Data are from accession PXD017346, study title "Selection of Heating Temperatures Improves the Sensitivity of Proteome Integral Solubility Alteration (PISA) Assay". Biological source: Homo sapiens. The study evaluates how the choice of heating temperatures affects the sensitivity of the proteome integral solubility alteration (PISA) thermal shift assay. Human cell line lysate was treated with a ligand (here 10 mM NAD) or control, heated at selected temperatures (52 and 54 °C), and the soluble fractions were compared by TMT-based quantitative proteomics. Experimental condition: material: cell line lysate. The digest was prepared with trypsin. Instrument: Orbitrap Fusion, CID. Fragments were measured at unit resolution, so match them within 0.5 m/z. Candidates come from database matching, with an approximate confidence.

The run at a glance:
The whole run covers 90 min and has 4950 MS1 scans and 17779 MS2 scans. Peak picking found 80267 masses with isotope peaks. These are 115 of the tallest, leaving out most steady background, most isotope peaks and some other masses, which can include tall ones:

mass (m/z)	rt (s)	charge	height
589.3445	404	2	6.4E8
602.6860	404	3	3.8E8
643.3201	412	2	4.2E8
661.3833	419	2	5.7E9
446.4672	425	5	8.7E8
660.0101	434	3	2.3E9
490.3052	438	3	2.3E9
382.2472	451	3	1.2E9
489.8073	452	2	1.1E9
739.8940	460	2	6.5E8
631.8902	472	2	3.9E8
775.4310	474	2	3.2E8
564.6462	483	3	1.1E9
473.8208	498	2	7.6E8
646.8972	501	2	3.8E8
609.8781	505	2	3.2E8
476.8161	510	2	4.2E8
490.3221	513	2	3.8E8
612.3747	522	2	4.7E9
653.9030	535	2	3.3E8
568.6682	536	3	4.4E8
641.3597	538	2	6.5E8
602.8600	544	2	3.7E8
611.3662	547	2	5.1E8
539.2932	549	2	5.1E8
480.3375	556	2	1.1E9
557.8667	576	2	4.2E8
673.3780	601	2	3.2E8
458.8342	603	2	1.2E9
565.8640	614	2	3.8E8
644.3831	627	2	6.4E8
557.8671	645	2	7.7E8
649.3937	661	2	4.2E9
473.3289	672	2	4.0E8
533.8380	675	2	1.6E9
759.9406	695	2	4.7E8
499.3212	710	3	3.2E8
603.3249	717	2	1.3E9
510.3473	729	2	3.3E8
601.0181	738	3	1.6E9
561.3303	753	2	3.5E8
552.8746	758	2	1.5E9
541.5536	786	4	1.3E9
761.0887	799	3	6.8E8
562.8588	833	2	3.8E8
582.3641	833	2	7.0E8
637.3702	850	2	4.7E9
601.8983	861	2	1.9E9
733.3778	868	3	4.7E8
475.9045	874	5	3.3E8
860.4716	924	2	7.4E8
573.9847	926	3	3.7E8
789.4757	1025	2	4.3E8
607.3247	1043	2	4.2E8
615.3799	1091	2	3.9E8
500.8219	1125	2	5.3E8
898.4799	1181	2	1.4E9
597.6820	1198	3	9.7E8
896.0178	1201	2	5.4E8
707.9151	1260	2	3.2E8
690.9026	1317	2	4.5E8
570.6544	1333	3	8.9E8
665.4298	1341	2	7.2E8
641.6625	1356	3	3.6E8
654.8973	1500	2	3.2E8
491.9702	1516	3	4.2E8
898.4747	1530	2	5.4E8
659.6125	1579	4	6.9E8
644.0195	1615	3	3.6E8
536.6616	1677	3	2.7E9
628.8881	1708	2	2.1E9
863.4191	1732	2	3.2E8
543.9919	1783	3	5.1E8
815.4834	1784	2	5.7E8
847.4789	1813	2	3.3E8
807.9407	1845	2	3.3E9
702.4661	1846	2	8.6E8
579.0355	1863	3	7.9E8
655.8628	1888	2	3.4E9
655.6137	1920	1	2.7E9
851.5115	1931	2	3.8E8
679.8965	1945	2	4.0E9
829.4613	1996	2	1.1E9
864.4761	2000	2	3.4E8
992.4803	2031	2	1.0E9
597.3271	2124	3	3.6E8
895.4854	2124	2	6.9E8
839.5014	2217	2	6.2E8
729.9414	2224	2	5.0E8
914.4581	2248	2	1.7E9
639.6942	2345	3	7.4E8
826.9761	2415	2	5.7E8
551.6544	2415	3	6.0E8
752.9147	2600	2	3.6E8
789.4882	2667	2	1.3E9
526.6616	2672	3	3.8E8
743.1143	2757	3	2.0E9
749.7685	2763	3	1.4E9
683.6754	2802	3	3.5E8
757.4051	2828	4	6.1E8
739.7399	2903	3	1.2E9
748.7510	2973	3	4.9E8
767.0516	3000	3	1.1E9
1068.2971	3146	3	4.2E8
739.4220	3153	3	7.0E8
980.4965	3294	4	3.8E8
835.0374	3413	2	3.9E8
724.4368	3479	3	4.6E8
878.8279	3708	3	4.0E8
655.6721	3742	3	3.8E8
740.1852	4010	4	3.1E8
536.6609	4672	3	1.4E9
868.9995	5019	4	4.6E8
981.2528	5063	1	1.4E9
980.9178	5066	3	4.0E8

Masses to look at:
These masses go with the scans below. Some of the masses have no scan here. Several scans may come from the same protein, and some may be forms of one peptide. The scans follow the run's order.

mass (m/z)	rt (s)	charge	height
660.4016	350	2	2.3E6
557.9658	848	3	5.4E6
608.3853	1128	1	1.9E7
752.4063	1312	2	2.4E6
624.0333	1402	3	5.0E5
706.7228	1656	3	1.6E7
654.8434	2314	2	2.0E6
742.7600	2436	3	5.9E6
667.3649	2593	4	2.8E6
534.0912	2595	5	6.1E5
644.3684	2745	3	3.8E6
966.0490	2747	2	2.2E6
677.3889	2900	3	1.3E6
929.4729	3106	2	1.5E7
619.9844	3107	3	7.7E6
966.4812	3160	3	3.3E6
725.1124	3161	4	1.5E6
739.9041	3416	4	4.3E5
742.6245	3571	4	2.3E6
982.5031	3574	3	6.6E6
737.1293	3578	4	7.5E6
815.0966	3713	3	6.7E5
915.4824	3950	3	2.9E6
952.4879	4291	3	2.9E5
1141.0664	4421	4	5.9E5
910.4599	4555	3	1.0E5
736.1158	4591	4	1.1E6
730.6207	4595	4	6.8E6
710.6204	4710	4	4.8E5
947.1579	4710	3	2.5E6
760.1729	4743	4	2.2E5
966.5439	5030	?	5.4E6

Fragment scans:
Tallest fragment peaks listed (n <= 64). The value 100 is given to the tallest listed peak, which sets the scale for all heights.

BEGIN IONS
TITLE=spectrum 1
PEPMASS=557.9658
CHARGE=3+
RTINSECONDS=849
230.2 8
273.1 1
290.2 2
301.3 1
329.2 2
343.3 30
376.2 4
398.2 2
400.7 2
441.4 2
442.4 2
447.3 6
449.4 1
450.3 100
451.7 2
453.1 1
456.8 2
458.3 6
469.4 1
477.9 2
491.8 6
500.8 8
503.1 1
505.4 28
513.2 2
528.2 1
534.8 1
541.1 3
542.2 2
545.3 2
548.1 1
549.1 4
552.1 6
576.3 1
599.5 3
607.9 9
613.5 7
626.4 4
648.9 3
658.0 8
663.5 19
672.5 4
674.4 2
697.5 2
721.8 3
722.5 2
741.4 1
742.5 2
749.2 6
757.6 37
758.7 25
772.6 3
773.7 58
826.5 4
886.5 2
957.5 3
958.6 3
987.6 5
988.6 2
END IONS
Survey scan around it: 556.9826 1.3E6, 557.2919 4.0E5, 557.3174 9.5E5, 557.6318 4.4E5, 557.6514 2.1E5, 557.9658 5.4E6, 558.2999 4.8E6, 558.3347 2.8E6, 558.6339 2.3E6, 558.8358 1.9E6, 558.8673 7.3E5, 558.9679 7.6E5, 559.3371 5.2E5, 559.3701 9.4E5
Call: unassigned

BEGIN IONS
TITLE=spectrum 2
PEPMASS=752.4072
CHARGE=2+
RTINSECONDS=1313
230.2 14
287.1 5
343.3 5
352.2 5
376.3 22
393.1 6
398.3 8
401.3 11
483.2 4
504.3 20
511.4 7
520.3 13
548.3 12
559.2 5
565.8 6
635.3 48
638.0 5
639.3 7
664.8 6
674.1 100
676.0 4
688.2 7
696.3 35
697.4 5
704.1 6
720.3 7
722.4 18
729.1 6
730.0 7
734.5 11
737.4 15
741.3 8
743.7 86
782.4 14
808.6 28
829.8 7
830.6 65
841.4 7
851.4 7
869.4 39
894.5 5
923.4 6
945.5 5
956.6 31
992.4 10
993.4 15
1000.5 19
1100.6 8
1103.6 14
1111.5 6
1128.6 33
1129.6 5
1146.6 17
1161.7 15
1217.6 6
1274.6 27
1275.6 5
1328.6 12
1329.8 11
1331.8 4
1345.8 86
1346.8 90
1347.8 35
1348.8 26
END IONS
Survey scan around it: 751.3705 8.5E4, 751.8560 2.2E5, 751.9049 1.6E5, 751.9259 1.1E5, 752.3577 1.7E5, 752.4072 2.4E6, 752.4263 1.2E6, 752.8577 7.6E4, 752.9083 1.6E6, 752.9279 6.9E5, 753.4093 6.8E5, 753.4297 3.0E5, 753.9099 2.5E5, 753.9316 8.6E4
Call: (+229.16)-GNFSSFMQK(+229.16)
Match confidence: confident, 99%
Close rivals: nothing close
Source protein: Glutamine--fructose-6-phosphate aminotransferase [isomerizing] 1 (GFPT1, Q06210)
Assigned peaks:
ion	m/z
y1	376.3
y2	504.3
y4	782.4
y5	869.4
y6	956.6
y7	1103.6
y8	1217.6
b1	287.1
b2	401.3
b3	548.3
b5	722.4
b7	1000.5
b8	1128.6
b8-NH3	1111.5
a3	520.3
a6	841.4
b4 or y3	635.3
prec-H2O^2	743.7
b8+i	1129.6

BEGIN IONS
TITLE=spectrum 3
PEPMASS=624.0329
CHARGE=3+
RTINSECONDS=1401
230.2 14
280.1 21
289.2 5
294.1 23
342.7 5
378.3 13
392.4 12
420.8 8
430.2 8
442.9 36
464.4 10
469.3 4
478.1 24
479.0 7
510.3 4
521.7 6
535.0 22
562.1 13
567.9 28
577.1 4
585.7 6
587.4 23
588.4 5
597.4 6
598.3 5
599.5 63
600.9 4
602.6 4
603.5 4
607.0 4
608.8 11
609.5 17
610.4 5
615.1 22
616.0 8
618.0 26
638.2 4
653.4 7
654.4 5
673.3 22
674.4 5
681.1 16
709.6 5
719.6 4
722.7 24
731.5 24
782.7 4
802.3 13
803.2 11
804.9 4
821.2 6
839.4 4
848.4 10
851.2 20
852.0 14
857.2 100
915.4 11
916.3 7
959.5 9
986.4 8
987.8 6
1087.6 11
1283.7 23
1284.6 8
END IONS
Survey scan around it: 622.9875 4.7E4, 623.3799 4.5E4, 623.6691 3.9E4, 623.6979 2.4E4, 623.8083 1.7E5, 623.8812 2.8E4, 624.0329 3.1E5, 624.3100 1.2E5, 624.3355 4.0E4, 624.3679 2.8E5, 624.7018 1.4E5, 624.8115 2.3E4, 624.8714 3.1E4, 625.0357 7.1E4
Call: (+229.16)-K(+229.16)PVTALEYTFSR
Match confidence: confident, 99%
Close rivals: nothing close
Source protein: Sodium/potassium-transporting ATPase subunit beta-3 (ATP1B3, P54709)
Assigned peaks:
ion	m/z
y4	510.3
y5	673.3
y6	802.3
y7	915.4
y8	986.4
y9	1087.6
y11	1283.7
b1	587.4
b1^2	294.1
b2^2	342.7
b3^2	392.4
b4^2	442.9
b5^2	478.1
b6^2	535.0
b7^2	599.5
b8^2	681.1
b9^2	731.5
b10^2	804.9
b11^2	848.4
b11-H2O^2	839.4
prec-H2O^3	618.0
b1+i	588.4
y5+i	674.4
y7+i	916.3
y11+i	1284.6

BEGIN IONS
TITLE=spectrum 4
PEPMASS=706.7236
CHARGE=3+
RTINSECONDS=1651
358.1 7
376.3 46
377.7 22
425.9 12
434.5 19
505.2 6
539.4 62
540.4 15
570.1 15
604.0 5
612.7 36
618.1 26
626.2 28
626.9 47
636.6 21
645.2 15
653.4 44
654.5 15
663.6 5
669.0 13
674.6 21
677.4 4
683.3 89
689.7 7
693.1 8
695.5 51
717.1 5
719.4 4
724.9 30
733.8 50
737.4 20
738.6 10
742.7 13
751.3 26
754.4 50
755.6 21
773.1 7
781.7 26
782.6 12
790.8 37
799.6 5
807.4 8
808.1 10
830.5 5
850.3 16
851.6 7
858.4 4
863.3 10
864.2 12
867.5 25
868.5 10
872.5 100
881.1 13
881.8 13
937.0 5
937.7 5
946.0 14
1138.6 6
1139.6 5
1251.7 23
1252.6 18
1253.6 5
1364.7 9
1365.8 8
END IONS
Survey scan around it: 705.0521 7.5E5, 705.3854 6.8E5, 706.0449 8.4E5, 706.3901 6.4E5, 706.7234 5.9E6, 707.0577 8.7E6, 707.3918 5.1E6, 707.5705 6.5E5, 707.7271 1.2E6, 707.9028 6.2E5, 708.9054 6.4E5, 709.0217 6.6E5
Call: NNEFIVIHNGIITNYK(+229.16)
Match confidence: confident, 99%
Close rivals: nothing close
Source protein: Glutamine--fructose-6-phosphate aminotransferase [isomerizing] 1 (GFPT1, Q06210)
Assigned peaks:
ion	m/z
y1	376.3
y2	539.4
y3	653.4
y4	754.4
y4^2	377.7
y5	867.5
y5^2	434.5
y9^2	645.2
y11^2	751.3
y12^2	807.4
y13^2	881.1
y14^2	946.0
y15^3	669.0
b3	358.1
b4	505.2
b7	830.5
b10	1138.6
b10^2	570.1
b11	1251.7
b11^2	626.2
b12	1364.7
b12^2	683.3
b13^2	733.8
b14^2	790.8
y4-NH3	737.4
b14-H2O^2	781.7
y2+i	540.4
y3+i	654.5
y4-NH3+i	738.6
y5+i	868.5
b10+i	1139.6
b11+i	1252.6
b12+i	1365.8

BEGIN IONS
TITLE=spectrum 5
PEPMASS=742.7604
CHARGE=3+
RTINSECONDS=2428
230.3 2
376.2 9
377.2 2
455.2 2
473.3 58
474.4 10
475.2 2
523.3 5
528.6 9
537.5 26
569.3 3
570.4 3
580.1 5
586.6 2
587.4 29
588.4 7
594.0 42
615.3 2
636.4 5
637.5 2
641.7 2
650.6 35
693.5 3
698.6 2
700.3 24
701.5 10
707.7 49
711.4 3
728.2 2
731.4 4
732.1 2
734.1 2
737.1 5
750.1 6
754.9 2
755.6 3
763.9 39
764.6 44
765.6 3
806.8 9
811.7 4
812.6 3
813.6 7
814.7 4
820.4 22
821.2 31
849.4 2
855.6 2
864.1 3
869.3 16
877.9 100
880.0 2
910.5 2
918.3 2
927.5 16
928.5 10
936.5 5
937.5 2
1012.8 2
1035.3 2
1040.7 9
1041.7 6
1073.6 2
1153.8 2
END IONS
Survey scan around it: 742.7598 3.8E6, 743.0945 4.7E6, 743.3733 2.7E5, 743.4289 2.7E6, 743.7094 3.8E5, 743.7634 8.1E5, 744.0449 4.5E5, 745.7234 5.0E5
Call: (+229.16)-EGAQFSSHLINLLNPK(+229.16)
Match confidence: confident, 99%
Close rivals: nothing close
Source protein: Phospholipase A-2-activating protein (PLAA, Q9Y263)
Assigned peaks:
ion	m/z
y1	376.2
y2	473.3
y3	587.4
y4	700.3
y5	813.6
y6	927.5
y7	1040.7
y8	1153.8
y12^2	806.8
b4	615.3
b6	849.4
b7	936.5
b8	1073.6
b8^2	537.5
b9^2	594.0
b10^2	650.6
b11^2	707.7
b12^2	763.9
b13^2	820.4
b14^2	877.9
y1+i	377.2
y2+i	474.4
y3+i	588.4
y4+i	701.5
y5+i	814.7
y6+i	928.5
b7+i	937.5
y7+i	1041.7

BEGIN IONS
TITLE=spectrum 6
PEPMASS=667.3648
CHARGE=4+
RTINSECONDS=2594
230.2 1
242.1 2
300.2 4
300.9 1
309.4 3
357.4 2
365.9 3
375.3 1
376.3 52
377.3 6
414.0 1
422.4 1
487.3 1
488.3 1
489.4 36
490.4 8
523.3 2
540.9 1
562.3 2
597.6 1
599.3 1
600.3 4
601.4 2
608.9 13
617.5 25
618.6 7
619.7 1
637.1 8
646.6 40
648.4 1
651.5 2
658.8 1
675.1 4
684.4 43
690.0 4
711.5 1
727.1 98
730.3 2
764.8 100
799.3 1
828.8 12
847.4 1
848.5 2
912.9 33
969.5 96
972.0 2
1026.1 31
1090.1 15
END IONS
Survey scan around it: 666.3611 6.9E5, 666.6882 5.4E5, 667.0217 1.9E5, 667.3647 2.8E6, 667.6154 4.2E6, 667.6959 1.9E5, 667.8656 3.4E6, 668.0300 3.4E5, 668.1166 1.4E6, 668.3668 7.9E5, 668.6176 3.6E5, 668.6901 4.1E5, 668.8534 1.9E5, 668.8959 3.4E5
Call: (+229.16)-HENC(+57.02)YFLHPPMPALLQLK(+229.16)
Match confidence: probable, 90%
Close rivals: nothing close
Source protein: NAD-capped RNA hydrolase NUDT12 (NUDT12, Q9BQG2)
Assigned peaks:
ion	m/z
y1	376.3
y2	489.4
y3	617.5
y3^2	309.4
y4	730.3
y4^2	365.9
b11^2	828.8
b13^2	912.9
b13^3	608.9
b14^3	646.6
b15^3	684.4
b16^3	727.1
b17^3	764.8
y3-NH3	600.3
y1+i	377.3
y2+i	490.4
y3-NH3+i	601.4
y3+i	618.6

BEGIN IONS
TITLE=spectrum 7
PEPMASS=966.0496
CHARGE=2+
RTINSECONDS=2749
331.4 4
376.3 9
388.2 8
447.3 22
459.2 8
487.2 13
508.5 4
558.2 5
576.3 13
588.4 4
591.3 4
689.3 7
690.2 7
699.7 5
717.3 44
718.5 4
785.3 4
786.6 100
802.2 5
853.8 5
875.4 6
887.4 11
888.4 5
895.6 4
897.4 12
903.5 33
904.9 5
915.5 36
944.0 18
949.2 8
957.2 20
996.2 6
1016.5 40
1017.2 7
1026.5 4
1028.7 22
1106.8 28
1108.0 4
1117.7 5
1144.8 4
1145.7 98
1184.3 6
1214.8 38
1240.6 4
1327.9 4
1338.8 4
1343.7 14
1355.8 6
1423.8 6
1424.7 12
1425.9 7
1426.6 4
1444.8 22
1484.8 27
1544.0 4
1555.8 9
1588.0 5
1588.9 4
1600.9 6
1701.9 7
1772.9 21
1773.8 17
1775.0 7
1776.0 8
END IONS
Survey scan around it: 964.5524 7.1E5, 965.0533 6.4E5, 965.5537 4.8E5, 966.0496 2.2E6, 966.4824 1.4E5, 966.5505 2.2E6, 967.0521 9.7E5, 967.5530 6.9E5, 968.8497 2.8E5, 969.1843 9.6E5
Call: (+229.16)-TGVTEWLEPLEAK(+229.16)
Match confidence: confident, 99%
Close rivals: nothing close
Source protein: Protein zwilch homolog (ZWILCH, Q9H900)
Assigned peaks:
ion	m/z
y1	376.3
y2	447.3
y3	576.3
y5	786.6
y6	915.5
y7	1028.7
y8	1214.8
y9	1343.7
y10	1444.8
y11	1544.0
y12	1600.9
b1	331.4
b2	388.2
b3	487.2
b4	588.4
b5	717.3
b6	903.5
b7	1016.5
b8	1145.7
b10	1355.8
b11	1484.8
b12	1555.8
y6-H2O	897.4
a3	459.2
a8	1117.7
a10	1327.9
prec-H2O^2	957.2
b5+i	718.5

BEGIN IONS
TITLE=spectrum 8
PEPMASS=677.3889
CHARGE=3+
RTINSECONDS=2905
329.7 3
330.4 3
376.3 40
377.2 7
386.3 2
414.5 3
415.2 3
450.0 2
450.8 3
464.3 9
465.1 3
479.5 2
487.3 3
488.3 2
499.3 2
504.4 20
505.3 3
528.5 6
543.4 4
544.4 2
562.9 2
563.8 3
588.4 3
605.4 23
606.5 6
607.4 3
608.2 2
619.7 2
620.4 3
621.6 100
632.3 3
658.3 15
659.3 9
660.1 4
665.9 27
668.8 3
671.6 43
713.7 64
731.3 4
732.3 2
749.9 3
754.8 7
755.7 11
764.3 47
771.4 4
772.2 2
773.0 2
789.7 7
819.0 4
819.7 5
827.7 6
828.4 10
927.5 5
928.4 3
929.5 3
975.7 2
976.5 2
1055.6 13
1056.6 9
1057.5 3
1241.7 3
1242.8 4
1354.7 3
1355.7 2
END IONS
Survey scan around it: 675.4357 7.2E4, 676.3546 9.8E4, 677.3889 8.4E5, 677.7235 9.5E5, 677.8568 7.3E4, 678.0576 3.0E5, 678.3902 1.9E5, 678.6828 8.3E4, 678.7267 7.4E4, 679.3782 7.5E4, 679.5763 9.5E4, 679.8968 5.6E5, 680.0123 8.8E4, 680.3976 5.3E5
Call: (+229.16)-IAEMGPVQWLATQK(+229.16)
Match confidence: confident, 99%
Close rivals: nothing close
Source protein: Interleukin-17 receptor B (IL17RB, Q9NRM6)
Assigned peaks:
ion	m/z
y1	376.3
y2	504.4
y3	605.4
y6	975.7
b3	543.4
b5	731.3
b6	828.4
b7	927.5
b7^2	464.3
b8	1055.6
b8^2	528.5
b9	1241.7
b9^2	621.6
b10	1354.7
b11^2	713.7
b12^2	764.3
y2-NH3	487.3
y3-NH3	588.4
y4-H2O	658.3
b13-H2O^2	819.0
a2	386.3
prec-H2O^3	671.6
y1+i	377.2
y2+i	505.3
y3+i	606.5
b5+i	732.3
b7+i	928.4
b8+i	1056.6
b10+i	1355.7

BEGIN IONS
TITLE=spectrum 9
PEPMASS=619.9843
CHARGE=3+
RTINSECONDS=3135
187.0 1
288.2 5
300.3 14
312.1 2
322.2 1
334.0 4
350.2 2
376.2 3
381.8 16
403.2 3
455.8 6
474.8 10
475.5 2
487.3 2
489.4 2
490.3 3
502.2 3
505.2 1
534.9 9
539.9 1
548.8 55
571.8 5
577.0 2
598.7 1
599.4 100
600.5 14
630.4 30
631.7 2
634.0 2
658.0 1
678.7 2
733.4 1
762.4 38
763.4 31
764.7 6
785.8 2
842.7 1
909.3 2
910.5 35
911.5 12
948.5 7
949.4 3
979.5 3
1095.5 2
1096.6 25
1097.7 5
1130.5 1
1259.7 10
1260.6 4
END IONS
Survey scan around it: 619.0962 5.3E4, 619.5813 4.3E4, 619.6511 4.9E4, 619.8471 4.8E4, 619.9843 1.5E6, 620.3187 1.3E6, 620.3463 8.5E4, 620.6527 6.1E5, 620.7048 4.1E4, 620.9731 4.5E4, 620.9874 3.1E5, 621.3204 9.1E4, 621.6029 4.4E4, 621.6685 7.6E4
Call: (+229.16)-QEFEFWYPVDLR
Match confidence: confident, 99%
Close rivals: nothing close
Source protein: Leucine--tRNA ligase, cytoplasmic (LARS1, Q9P2J5)
Assigned peaks:
ion	m/z
y2	288.2
y3	403.2
y4	502.2
y5	599.4
y5^2	300.3
y6	762.4
y6^2	381.8
y7	948.5
y7^2	474.8
b2	487.3
b5	910.5
b5^2	455.8
b6	1096.6
b7	1259.7
b7^2	630.4
y5+i	600.5
b5+i	911.5
y7+i	949.4
b6+i	1097.7
b7+i	1260.6

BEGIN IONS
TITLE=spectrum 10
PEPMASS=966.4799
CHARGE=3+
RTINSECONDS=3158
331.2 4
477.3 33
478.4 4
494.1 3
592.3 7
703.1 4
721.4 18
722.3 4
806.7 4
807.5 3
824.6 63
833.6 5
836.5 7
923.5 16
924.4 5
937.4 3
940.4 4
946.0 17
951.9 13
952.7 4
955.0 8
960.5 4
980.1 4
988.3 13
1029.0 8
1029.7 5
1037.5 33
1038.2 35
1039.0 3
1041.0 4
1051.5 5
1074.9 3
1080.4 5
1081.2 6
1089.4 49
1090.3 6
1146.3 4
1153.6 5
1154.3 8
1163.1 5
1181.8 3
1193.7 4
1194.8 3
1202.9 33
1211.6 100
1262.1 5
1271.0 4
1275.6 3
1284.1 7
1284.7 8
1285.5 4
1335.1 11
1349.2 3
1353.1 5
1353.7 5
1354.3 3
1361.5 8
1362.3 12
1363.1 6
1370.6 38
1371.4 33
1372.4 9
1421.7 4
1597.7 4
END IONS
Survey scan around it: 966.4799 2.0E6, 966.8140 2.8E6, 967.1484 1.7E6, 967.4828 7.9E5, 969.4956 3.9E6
Call: no confident match

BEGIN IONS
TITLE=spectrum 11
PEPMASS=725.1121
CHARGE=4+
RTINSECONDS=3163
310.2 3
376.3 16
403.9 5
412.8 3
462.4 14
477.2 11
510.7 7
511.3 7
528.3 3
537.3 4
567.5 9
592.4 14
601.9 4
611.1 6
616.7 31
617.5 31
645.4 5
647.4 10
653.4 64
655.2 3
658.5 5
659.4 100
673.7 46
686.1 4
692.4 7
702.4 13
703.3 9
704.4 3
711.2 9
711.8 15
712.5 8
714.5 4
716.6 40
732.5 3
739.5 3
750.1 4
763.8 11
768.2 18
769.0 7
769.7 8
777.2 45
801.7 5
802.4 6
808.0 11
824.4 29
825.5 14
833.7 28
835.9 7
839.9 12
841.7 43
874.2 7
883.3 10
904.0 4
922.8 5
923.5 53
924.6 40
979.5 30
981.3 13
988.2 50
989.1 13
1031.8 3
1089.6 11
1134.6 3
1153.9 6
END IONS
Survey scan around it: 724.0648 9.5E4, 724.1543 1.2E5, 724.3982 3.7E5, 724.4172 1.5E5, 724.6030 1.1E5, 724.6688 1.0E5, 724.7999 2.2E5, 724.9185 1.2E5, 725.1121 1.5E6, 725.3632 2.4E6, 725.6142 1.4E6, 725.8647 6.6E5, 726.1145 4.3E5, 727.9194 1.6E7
Call: (+229.16)-TYNTDVPLVLMNSFNTDEDTK(+229.16) with a sodium ion in place of a proton (+21.982 Da); the site is not settled
Match confidence: probable, 90%
Close rivals: nothing close
Source protein: UTP--glucose-1-phosphate uridylyltransferase (UGP2, Q16851)
Assigned peaks:
ion	m/z
y1	376.3
y2	477.2
y3	592.4
y7^2	537.3
y10^2	711.8
y11^2	777.2
y12^2	833.7
y13^2	883.3
y15^2	988.2
b5	824.4
b6	923.5
b6^2	462.4
b8^2	567.5
b10^2	673.7
y10-H2O^2	702.4
b4-NH3	692.4
b14-H2O^2	904.0
b5+i	825.5
b6+i	924.6

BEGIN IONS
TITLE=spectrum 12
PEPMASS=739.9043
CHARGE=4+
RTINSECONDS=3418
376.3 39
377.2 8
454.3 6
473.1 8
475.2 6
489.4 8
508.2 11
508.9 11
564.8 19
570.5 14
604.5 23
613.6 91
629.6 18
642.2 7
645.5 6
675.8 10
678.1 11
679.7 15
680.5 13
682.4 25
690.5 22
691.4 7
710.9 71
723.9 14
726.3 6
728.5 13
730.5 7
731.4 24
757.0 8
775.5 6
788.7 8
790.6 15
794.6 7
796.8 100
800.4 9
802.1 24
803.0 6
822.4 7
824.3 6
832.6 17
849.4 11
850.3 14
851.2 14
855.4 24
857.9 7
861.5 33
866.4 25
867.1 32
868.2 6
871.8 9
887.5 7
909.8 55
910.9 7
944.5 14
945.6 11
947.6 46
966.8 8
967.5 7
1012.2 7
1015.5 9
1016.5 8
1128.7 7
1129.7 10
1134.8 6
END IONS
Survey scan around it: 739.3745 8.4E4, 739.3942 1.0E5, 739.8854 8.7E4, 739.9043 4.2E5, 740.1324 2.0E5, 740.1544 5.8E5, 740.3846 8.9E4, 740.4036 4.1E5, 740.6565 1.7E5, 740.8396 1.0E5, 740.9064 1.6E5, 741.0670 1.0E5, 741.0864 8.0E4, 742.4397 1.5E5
Call: (+229.16)-PFASVNVALETDEEPPDLIGGSIK(+229.16)
Match confidence: confident, 99%
Close rivals: nothing close
Source protein: Attractin (ATRN, O75882)
Assigned peaks:
ion	m/z
y1	376.3
y2	489.4
y5	690.5
y10^2	613.6
y11^2	678.1
y14^2	850.3
b5	731.4
b7	944.5
b8	1015.5
b13^2	802.1
b14^2	866.4
b12-H2O^2	728.5
y9^2 or b9^2	564.8
y1+i	377.2
y5+i	691.4

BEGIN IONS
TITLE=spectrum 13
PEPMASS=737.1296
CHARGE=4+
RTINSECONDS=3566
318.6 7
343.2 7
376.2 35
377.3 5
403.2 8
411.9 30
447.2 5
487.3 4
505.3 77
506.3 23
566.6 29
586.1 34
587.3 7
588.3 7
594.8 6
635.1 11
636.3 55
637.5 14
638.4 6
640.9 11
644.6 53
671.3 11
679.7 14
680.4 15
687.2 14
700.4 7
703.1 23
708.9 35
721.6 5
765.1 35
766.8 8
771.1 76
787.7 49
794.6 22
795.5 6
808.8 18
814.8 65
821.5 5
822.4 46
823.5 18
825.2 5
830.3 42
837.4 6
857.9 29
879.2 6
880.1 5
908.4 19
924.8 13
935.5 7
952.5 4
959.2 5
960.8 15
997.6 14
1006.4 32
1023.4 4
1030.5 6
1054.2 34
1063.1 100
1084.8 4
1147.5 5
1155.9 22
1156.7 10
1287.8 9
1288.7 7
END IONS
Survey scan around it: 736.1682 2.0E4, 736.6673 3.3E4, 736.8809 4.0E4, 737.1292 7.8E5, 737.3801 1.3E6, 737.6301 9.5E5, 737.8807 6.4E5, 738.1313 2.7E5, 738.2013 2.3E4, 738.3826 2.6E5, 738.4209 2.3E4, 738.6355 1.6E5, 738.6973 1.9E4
Call: (+229.16)-LPFLDSQTGVAQSNC(+57.02)YIWMEK(+229.16)
Match confidence: confident, 99%
Close rivals: nothing close
Source protein: Zinc finger protein ubi-d4 (DPF2, Q92785)
Assigned peaks:
ion	m/z
y1	376.2
y2	505.3
y3	636.3
y3^2	318.6
y4	822.4
y4^2	411.9
y5	935.5
y8^2	687.2
y10^2	794.6
y11^2	830.3
y13^2	908.4
b1	343.2
b4	700.4
b7	1030.5
b8^2	566.6
b10	1287.8
b10^2	644.6
b11^2	679.7
b13^2	787.7
b15^2	924.8
b16^2	1006.4
b18^2	1155.9
y2-H2O	487.3
y1+i	377.3
y2+i	506.3
y3+i	637.5
y4+i	823.5
b10+i	1288.7

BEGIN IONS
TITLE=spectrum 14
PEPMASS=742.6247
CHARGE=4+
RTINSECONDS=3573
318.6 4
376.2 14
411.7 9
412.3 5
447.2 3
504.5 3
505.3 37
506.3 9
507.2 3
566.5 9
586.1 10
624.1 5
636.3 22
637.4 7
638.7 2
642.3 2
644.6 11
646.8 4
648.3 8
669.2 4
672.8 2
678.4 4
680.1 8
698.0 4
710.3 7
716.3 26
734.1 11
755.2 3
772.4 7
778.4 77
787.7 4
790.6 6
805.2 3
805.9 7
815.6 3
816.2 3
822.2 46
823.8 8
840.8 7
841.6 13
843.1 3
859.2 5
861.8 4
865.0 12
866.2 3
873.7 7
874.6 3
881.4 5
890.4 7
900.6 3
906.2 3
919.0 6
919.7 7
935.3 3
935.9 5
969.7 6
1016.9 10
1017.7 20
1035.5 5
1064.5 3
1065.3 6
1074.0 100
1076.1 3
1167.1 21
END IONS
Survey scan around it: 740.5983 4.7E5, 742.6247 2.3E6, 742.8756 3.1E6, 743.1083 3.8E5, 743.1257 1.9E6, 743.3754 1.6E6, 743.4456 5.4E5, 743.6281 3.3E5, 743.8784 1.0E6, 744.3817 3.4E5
Call: unknown

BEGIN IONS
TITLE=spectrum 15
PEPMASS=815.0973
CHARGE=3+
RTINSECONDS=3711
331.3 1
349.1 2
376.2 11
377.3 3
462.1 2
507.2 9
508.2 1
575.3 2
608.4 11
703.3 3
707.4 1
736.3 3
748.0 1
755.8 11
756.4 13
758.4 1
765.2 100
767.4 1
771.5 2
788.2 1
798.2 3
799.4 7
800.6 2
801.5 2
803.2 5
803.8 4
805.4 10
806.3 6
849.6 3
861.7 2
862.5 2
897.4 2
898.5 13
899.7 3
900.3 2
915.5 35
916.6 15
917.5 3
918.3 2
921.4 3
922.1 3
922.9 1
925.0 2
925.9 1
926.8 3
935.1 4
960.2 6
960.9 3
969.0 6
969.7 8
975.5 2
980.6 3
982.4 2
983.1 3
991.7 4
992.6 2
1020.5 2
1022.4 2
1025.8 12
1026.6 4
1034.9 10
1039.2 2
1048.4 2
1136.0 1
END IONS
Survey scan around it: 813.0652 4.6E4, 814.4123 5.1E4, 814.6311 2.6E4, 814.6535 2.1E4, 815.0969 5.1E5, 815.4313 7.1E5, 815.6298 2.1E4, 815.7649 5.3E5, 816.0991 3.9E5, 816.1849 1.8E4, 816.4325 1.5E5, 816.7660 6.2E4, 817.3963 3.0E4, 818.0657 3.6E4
Call: NSFILQIVPC(+57.02)QYMLQTMK(+229.16)
Match confidence: confident, 99%
Close rivals: nothing close
Source protein: Mediator of RNA polymerase II transcription subunit 13-like (MED13L, Q71F56)
Assigned peaks:
ion	m/z
y1	376.2
y2	507.2
y3	608.4
y4	736.3
y5	849.6
y6	980.6
y10^2	765.2
y13^2	935.1
y14^2	991.7
b6	703.3
b8	915.5
b16^2	969.0
b17^2	1034.9
y10-H2O^2	755.8
y11-H2O^2	805.4
b7-NH3	799.4
b8-H2O	897.4
b8-NH3	898.5
y1+i	377.3
y2+i	508.2
b7-NH3+i	800.6
b8-NH3+i	899.7
b8+i	916.6

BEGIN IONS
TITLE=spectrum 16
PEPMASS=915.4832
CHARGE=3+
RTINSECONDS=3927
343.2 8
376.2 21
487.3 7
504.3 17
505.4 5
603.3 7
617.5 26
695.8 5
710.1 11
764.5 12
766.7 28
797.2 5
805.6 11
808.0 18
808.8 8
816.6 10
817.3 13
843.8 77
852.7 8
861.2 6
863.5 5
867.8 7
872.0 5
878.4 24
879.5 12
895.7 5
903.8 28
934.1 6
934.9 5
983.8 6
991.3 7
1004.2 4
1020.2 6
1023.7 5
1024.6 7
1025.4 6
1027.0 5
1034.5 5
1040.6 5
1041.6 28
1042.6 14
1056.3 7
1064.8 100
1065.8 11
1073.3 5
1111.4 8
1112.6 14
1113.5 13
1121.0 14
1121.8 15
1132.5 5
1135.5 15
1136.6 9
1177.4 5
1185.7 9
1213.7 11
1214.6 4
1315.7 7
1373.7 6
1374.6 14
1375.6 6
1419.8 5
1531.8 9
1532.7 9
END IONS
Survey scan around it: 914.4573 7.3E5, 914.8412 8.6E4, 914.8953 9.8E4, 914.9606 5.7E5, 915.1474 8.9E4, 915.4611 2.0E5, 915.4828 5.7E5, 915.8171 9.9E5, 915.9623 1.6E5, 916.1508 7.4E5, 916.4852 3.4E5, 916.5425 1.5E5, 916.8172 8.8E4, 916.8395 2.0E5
Call: (+229.16)-LPYNTSDDPWLTAYNFLQK(+229.16)
Match confidence: confident, 99%
Close rivals: nothing close
Source protein: Phospholipase A-2-activating protein (PLAA, Q9Y263)
Assigned peaks:
ion	m/z
y1	376.2
y2	504.3
y3	617.5
y4	764.5
y5	878.4
y6	1041.6
y7	1112.6
y8	1213.7
y11^2	805.6
b1	343.2
b3	603.3
b8	1135.5
b10^2	710.1
b11	1531.8
b11^2	766.7
b12^2	817.3
b14^2	934.1
b16^2	1064.8
b17^2	1121.0
y2-NH3	487.3
y6-NH3	1024.6
b12-H2O^2	808.0
b13-H2O^2	843.8
y2+i	505.4
y5+i	879.5
y6+i	1042.6
b8+i	1136.6
b11+i	1532.7

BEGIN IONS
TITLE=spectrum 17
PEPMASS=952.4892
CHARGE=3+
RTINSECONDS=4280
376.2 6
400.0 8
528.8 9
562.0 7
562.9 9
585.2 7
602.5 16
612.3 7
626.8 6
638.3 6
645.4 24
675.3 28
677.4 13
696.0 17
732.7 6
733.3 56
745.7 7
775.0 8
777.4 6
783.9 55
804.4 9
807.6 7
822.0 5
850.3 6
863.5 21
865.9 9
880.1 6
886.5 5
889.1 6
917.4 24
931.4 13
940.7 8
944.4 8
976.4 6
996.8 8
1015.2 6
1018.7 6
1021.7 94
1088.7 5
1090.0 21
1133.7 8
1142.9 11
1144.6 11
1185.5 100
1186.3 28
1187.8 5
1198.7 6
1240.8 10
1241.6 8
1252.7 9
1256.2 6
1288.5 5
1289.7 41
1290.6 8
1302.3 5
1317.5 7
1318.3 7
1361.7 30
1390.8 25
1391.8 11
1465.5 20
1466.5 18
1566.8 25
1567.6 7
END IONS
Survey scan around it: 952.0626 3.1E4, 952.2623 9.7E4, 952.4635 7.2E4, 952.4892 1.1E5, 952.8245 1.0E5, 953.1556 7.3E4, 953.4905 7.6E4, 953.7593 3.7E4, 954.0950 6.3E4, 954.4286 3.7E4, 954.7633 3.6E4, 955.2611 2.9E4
Call: (+229.16)-GILQYDM(+15.99)WNVTPTDLWDWK(+229.16)
Match confidence: confident, 98%
Close rivals: nothing close
Source protein: Ribonucleoside-diphosphate reductase large subunit (RRM1, P23921)
Assigned peaks:
ion	m/z
y1	376.2
y3	677.4
y4	863.5
y5	976.4
y8	1289.7
y8^2	645.4
y9	1390.8
y9^2	696.0
b5	804.4
b8	1252.7
b10^2	733.3
b11	1566.8
b11^2	783.9
b16^2	1090.0
b18^2	1240.8
y12-H2O^2	886.5
b11-H2O^2	775.0
b14-H2O^2	931.4
b9-H2O^2 or b9-NH3^2	675.3
y8+i	1290.6
y9+i	1391.8
b11+i	1567.6

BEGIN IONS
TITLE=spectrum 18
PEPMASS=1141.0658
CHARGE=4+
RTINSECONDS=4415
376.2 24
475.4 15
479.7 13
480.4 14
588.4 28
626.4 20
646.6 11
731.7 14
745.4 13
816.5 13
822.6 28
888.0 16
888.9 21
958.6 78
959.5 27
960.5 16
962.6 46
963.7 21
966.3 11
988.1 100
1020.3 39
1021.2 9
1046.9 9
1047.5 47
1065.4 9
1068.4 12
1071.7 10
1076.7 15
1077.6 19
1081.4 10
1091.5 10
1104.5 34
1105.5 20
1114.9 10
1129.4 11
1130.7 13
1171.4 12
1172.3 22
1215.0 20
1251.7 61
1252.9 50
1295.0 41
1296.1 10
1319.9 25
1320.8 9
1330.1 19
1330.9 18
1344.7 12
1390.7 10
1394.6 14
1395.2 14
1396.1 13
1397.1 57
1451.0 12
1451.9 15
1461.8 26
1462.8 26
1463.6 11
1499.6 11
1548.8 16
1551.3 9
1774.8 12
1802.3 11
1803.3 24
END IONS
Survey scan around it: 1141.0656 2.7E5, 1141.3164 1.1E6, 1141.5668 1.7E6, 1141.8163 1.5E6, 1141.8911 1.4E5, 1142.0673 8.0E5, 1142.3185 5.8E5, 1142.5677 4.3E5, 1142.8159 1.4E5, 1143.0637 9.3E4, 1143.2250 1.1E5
Call: (+229.16)-GPVYVAC(+57.02)QFPISLLQAC(+57.02)SGMNDPDFGYSQGNPC(+57.02)ILVK(+229.16)
Match confidence: confident, 99%
Close rivals: nothing close
Source protein: Sodium/potassium-transporting ATPase subunit beta-3 (ATP1B3, P54709)
Assigned peaks:
ion	m/z
y1	376.2
y2	475.4
y3	588.4
y6	958.6
y10	1344.7
y15^2	962.6
y16^2	1020.3
y19^2	1171.4
y20^2	1215.0
y21^2	1295.0
y22^2	1330.1
y23^2	1394.6
y24^2	1451.0
b5	745.4
b6	816.5
b8	1104.5
b9	1251.7
b11	1461.8
b12	1548.8
b14	1774.8
b22^2	1319.9
b31^2	1802.3
b19-H2O^2	1130.7
y6+i	959.5
b8+i	1105.5
b9+i	1252.9
b11+i	1462.8

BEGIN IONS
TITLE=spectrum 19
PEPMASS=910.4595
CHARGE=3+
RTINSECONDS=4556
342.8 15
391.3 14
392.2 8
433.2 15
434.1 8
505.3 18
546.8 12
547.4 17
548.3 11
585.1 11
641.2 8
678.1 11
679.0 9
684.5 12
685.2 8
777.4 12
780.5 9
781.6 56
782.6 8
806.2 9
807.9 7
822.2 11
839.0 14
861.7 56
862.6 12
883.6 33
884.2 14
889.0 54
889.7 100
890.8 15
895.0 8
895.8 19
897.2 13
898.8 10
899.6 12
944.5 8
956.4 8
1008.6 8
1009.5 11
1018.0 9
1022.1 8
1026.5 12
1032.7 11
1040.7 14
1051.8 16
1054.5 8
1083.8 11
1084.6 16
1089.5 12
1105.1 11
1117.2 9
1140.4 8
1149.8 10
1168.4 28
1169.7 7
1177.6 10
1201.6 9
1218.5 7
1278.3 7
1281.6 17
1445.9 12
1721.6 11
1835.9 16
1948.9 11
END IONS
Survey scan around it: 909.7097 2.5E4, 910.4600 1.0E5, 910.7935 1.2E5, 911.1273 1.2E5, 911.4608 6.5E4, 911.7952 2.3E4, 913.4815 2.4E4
Call: (+229.16)-VFSDVM(+15.99)EDLYNYINPHNGK(+229.16)
Match confidence: confident, 99%
Close rivals: nothing close
Source protein: Ribonucleoside-diphosphate reductase large subunit (RRM1, P23921)
Assigned peaks:
ion	m/z
y2	433.2
y3	547.4
y4	684.5
y4^2	342.8
y5^2	391.3
y7	1008.6
y12^2	839.0
y15^2	1026.5
b5	777.4
b8	1168.4
b9	1281.6
b9^2	641.2
b12	1721.6
b12^2	861.7
b14	1948.9
b18^2	1177.6
y11^2 or y5	781.6
y16^2 or b16-NH3^2	1083.8

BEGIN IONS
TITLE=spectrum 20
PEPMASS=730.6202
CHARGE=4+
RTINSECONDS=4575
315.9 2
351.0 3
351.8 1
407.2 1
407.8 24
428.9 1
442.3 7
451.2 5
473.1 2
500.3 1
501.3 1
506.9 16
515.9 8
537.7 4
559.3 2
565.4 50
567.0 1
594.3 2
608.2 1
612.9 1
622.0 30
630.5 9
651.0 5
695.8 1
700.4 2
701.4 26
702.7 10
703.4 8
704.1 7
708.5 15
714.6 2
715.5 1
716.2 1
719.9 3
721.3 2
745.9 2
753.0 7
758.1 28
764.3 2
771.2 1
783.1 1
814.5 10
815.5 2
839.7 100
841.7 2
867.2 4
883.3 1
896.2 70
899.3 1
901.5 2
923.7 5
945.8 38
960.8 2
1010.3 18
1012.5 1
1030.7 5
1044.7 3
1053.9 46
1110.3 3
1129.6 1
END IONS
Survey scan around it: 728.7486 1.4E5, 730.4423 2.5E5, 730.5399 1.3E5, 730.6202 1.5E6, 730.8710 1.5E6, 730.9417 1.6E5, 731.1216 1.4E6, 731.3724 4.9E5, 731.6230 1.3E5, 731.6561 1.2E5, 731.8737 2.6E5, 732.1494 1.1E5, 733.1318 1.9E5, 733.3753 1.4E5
Call: (+229.16)-DTLAAISEVLYVDLLEGDTEC(+57.02)HAR
Match confidence: confident, 99%
Close rivals: nothing close
Source protein: La-related protein 7 (LARP7, Q4G0J3)
Assigned peaks:
ion	m/z
y11^2	651.0
y12^2	708.5
y13^2	758.1
y14^2	839.7
y15^2	896.2
y16^2	945.8
y17^2	1010.3
y18^2	1053.9
y19^2	1110.3
b3	559.3
b4	630.5
b5	701.4
b6	814.5
b6^2	407.8
b8	1030.7
b9^2	565.4
b10^2	622.0
b12^2	753.0
b14^2	867.2
b15^2	923.7
y18-H2O^2	1044.7
b6+i	815.5

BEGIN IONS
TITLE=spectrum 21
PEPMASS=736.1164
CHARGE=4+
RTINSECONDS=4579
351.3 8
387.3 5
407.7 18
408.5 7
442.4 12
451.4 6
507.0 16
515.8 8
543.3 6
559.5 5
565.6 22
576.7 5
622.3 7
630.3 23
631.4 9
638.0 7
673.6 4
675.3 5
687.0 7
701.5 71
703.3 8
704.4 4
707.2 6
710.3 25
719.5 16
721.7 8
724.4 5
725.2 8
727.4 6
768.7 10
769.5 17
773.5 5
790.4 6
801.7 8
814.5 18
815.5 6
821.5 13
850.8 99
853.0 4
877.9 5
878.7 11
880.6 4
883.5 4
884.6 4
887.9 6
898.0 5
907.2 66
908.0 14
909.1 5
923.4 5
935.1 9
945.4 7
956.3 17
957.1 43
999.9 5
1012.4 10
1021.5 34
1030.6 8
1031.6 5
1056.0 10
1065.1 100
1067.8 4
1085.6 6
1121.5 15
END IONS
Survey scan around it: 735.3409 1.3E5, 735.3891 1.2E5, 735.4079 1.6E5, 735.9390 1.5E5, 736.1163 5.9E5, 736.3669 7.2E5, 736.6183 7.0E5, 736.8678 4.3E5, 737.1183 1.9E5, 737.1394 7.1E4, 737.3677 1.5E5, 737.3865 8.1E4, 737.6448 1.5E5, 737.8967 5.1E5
Against scan 20, this peptide measures about 21.98 Da heavier. The peaks in common include that scan's b3, b4, b5, b6, b6^2, b8 and b9^2. Moved by the same mass, divided by the ion's charge: that scan's y12^2 to 719.5, y13^2 to 768.7, y14^2 to 850.8, y15^2 to 907.2, y16^2 to 956.3.
Call: (+229.16)-DTLAAISEVLYVDLLEGDTEC(+57.02)HAR, carrying a sodium ion in place of a proton (+21.982 Da) at an undetermined site
Match confidence: probable, 90%
Close rivals: nothing close
Source protein: La-related protein 7 (LARP7, Q4G0J3)
Assigned peaks:
ion	m/z
y4	543.3
y6	773.5
y8	945.4
y12^2	719.5
y13^2	768.7
y14^2	850.8
y15^2	907.2
y16^2	956.3
y19^2	1121.5
b3	559.5
b4	630.3
b5	701.5
b6	814.5
b6^2	407.7
b8	1030.6
b9^2	565.6
b13^2	821.5
b7-H2O	883.5
y18^3 or y12-H2O^2	710.3
b4+i	631.4
b6+i	815.5
b8+i	1031.6

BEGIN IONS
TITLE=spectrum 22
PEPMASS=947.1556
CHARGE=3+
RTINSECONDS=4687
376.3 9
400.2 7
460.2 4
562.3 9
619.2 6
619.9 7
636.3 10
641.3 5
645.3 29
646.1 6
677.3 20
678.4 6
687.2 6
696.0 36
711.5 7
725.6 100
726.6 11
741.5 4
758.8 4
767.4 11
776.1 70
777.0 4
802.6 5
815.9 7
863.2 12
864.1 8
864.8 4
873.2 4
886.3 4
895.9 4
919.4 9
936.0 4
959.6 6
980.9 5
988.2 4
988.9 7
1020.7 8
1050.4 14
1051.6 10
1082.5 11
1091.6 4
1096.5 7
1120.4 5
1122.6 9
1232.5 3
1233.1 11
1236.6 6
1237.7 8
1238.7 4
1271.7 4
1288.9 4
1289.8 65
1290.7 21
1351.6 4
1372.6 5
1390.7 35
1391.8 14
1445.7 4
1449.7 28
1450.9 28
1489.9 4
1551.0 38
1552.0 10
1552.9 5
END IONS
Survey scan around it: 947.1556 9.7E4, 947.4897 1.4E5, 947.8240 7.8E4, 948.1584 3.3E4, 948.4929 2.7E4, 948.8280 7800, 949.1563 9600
Compared with scan 17, the neutral mass is about 16.00 Da lighter. The peaks in common include that scan's y1, y3, y4, y8, y8^2, y9 and y9^2. Shifted by that mass, divided by the ion's charge: scan 17's b8 to 1236.6, b10^2 to 725.6, b11 to 1551.0, b11^2 to 776.1, b16^2 to 1082.5.
Call: (+229.16)-GILQYDMWNVTPTDLWDWK(+229.16)
Match confidence: confident, 99%
Close rivals: nothing close
Source protein: Ribonucleoside-diphosphate reductase large subunit (RRM1, P23921)
Assigned peaks:
ion	m/z
y1	376.3
y2	562.3
y3	677.3
y4	863.2
y6	1091.6
y8	1289.8
y8^2	645.3
y9	1390.7
y9^2	696.0
y10	1489.9
y11^2	802.6
b2	400.2
b4	641.3
b6	919.4
b7	1050.4
b8	1236.6
b10	1449.7
b10^2	725.6
b11	1551.0
b11^2	776.1
b15^2	988.9
b16^2	1082.5
b18^2	1233.1
y8-H2O	1271.7
b11-H2O^2 or b11-NH3^2	767.4
y3+i	678.4
y4+i	864.1
b7+i	1051.6
y8+i	1290.7
y9+i	1391.8
b10+i	1450.9
b11+i	1552.0

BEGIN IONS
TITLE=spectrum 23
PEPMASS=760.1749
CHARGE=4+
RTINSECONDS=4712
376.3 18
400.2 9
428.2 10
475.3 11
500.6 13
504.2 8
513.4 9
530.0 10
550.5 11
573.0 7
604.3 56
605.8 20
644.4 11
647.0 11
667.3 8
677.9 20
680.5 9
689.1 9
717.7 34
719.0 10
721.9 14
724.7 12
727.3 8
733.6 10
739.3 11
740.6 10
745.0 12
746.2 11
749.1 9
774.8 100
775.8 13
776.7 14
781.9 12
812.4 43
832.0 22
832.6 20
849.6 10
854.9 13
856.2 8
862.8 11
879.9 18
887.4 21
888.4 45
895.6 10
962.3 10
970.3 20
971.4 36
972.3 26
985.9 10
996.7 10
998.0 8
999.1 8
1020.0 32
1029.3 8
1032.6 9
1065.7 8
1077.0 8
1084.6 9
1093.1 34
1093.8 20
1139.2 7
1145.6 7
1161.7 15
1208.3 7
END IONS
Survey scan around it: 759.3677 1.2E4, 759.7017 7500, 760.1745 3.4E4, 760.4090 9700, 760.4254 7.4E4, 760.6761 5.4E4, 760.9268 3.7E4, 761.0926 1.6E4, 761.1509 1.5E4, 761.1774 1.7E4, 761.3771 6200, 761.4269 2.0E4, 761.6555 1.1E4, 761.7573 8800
Call: (+229.16)-AVLMENIVYLTNSLELEHIEVK(+229.16) plus a sodium ion in place of a proton (+21.982 Da), site not determined
Match confidence: probable, 90%
Close rivals: nothing close
Source protein: Leucine--tRNA ligase, cytoplasmic (LARS1, Q9P2J5)
Assigned peaks:
ion	m/z
y1	376.3
y2	475.3
y3	604.3
y4	717.7
y12^2	832.0
y13^2	888.4
y14^2	970.3
y15^2	1020.0
b2	400.2
b3	513.4
b4	644.4
b6	887.4
b11^2	739.3
b15^2	971.4
b17^2	1093.1

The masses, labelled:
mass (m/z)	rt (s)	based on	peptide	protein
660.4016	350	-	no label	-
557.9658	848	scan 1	no label	-
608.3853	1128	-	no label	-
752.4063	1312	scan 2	(+229.16)-GNFSSFMQK(+229.16)	GFPT1
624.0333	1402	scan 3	(+229.16)-K(+229.16)PVTALEYTFSR	ATP1B3
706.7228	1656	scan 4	NNEFIVIHNGIITNYK(+229.16)	GFPT1
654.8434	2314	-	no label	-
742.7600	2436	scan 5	(+229.16)-EGAQFSSHLINLLNPK(+229.16)	PLAA
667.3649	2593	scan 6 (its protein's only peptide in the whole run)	(+229.16)-HENC(+57.02)YFLHPPMPALLQLK(+229.16)	NUDT12 (rests on one peptide)
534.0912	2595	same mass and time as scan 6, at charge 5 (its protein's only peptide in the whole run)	(+229.16)-HENC(+57.02)YFLHPPMPALLQLK(+229.16)	NUDT12 (rests on one peptide)
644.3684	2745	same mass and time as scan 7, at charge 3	(+229.16)-TGVTEWLEPLEAK(+229.16)	ZWILCH
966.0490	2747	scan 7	(+229.16)-TGVTEWLEPLEAK(+229.16)	ZWILCH
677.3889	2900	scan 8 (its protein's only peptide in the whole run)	(+229.16)-IAEMGPVQWLATQK(+229.16)	IL17RB (rests on one peptide)
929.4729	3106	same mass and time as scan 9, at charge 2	(+229.16)-QEFEFWYPVDLR	LARS1
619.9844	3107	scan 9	(+229.16)-QEFEFWYPVDLR	LARS1
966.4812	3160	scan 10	no label	-
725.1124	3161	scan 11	(+229.16)-TYNTDVPLVLMNSFNTDEDTK(+229.16), carrying a sodium ion in place of a proton (+21.982 Da) at an undetermined site	UGP2
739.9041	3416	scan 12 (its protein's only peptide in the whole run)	(+229.16)-PFASVNVALETDEEPPDLIGGSIK(+229.16)	ATRN (rests on one peptide)
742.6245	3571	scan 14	no label	-
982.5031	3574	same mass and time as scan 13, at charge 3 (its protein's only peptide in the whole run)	(+229.16)-LPFLDSQTGVAQSNC(+57.02)YIWMEK(+229.16)	DPF2 (rests on one peptide)
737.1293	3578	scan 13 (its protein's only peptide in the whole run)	(+229.16)-LPFLDSQTGVAQSNC(+57.02)YIWMEK(+229.16)	DPF2 (rests on one peptide)
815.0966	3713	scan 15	NSFILQIVPC(+57.02)QYMLQTMK(+229.16)	MED13L
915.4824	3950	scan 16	(+229.16)-LPYNTSDDPWLTAYNFLQK(+229.16)	PLAA
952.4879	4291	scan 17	(+229.16)-GILQYDM(+15.99)WNVTPTDLWDWK(+229.16)	RRM1
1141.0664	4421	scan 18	(+229.16)-GPVYVAC(+57.02)QFPISLLQAC(+57.02)SGMNDPDFGYSQGNPC(+57.02)ILVK(+229.16)	ATP1B3
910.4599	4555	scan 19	(+229.16)-VFSDVM(+15.99)EDLYNYINPHNGK(+229.16)	RRM1
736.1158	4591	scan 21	(+229.16)-DTLAAISEVLYVDLLEGDTEC(+57.02)HAR, carrying a sodium ion in place of a proton (+21.982 Da) at an undetermined site	LARP7
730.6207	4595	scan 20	(+229.16)-DTLAAISEVLYVDLLEGDTEC(+57.02)HAR	LARP7
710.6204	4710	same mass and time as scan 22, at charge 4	(+229.16)-GILQYDMWNVTPTDLWDWK(+229.16)	RRM1
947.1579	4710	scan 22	(+229.16)-GILQYDMWNVTPTDLWDWK(+229.16)	RRM1
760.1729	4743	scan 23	(+229.16)-AVLMENIVYLTNSLELEHIEVK(+229.16), carrying a sodium ion in place of a proton (+21.982 Da) at an undetermined site	LARS1
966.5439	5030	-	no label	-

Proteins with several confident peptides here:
- Scans 2 and 4: 2 peptides of Glutamine--fructose-6-phosphate aminotransferase [isomerizing] 1 (GFPT1, Q06210). These scans cover residues 115-130 and 337-345 of its 699 residues.
- Scans 3 and 18: 2 peptides of Sodium/potassium-transporting ATPase subunit beta-3 (ATP1B3, P54709). These scans cover residues 86-97 and 138-174 of its 279 residues.
- Scans 5 and 16: 2 peptides of Phospholipase A-2-activating protein (PLAA, Q9Y263). These scans cover residues 418-436 and 635-650 of its 795 residues.
- Scans 9 and 23: 2 peptides of Leucine--tRNA ligase, cytoplasmic (LARS1, Q9P2J5). These scans cover residues 660-671 and 1018-1039 of its 1176 residues.
- Scans 17, 19 and 22: 2 peptides of Ribonucleoside-diphosphate reductase large subunit (RRM1, P23921). These scans cover residues 93-111 and 564-582 of its 792 residues.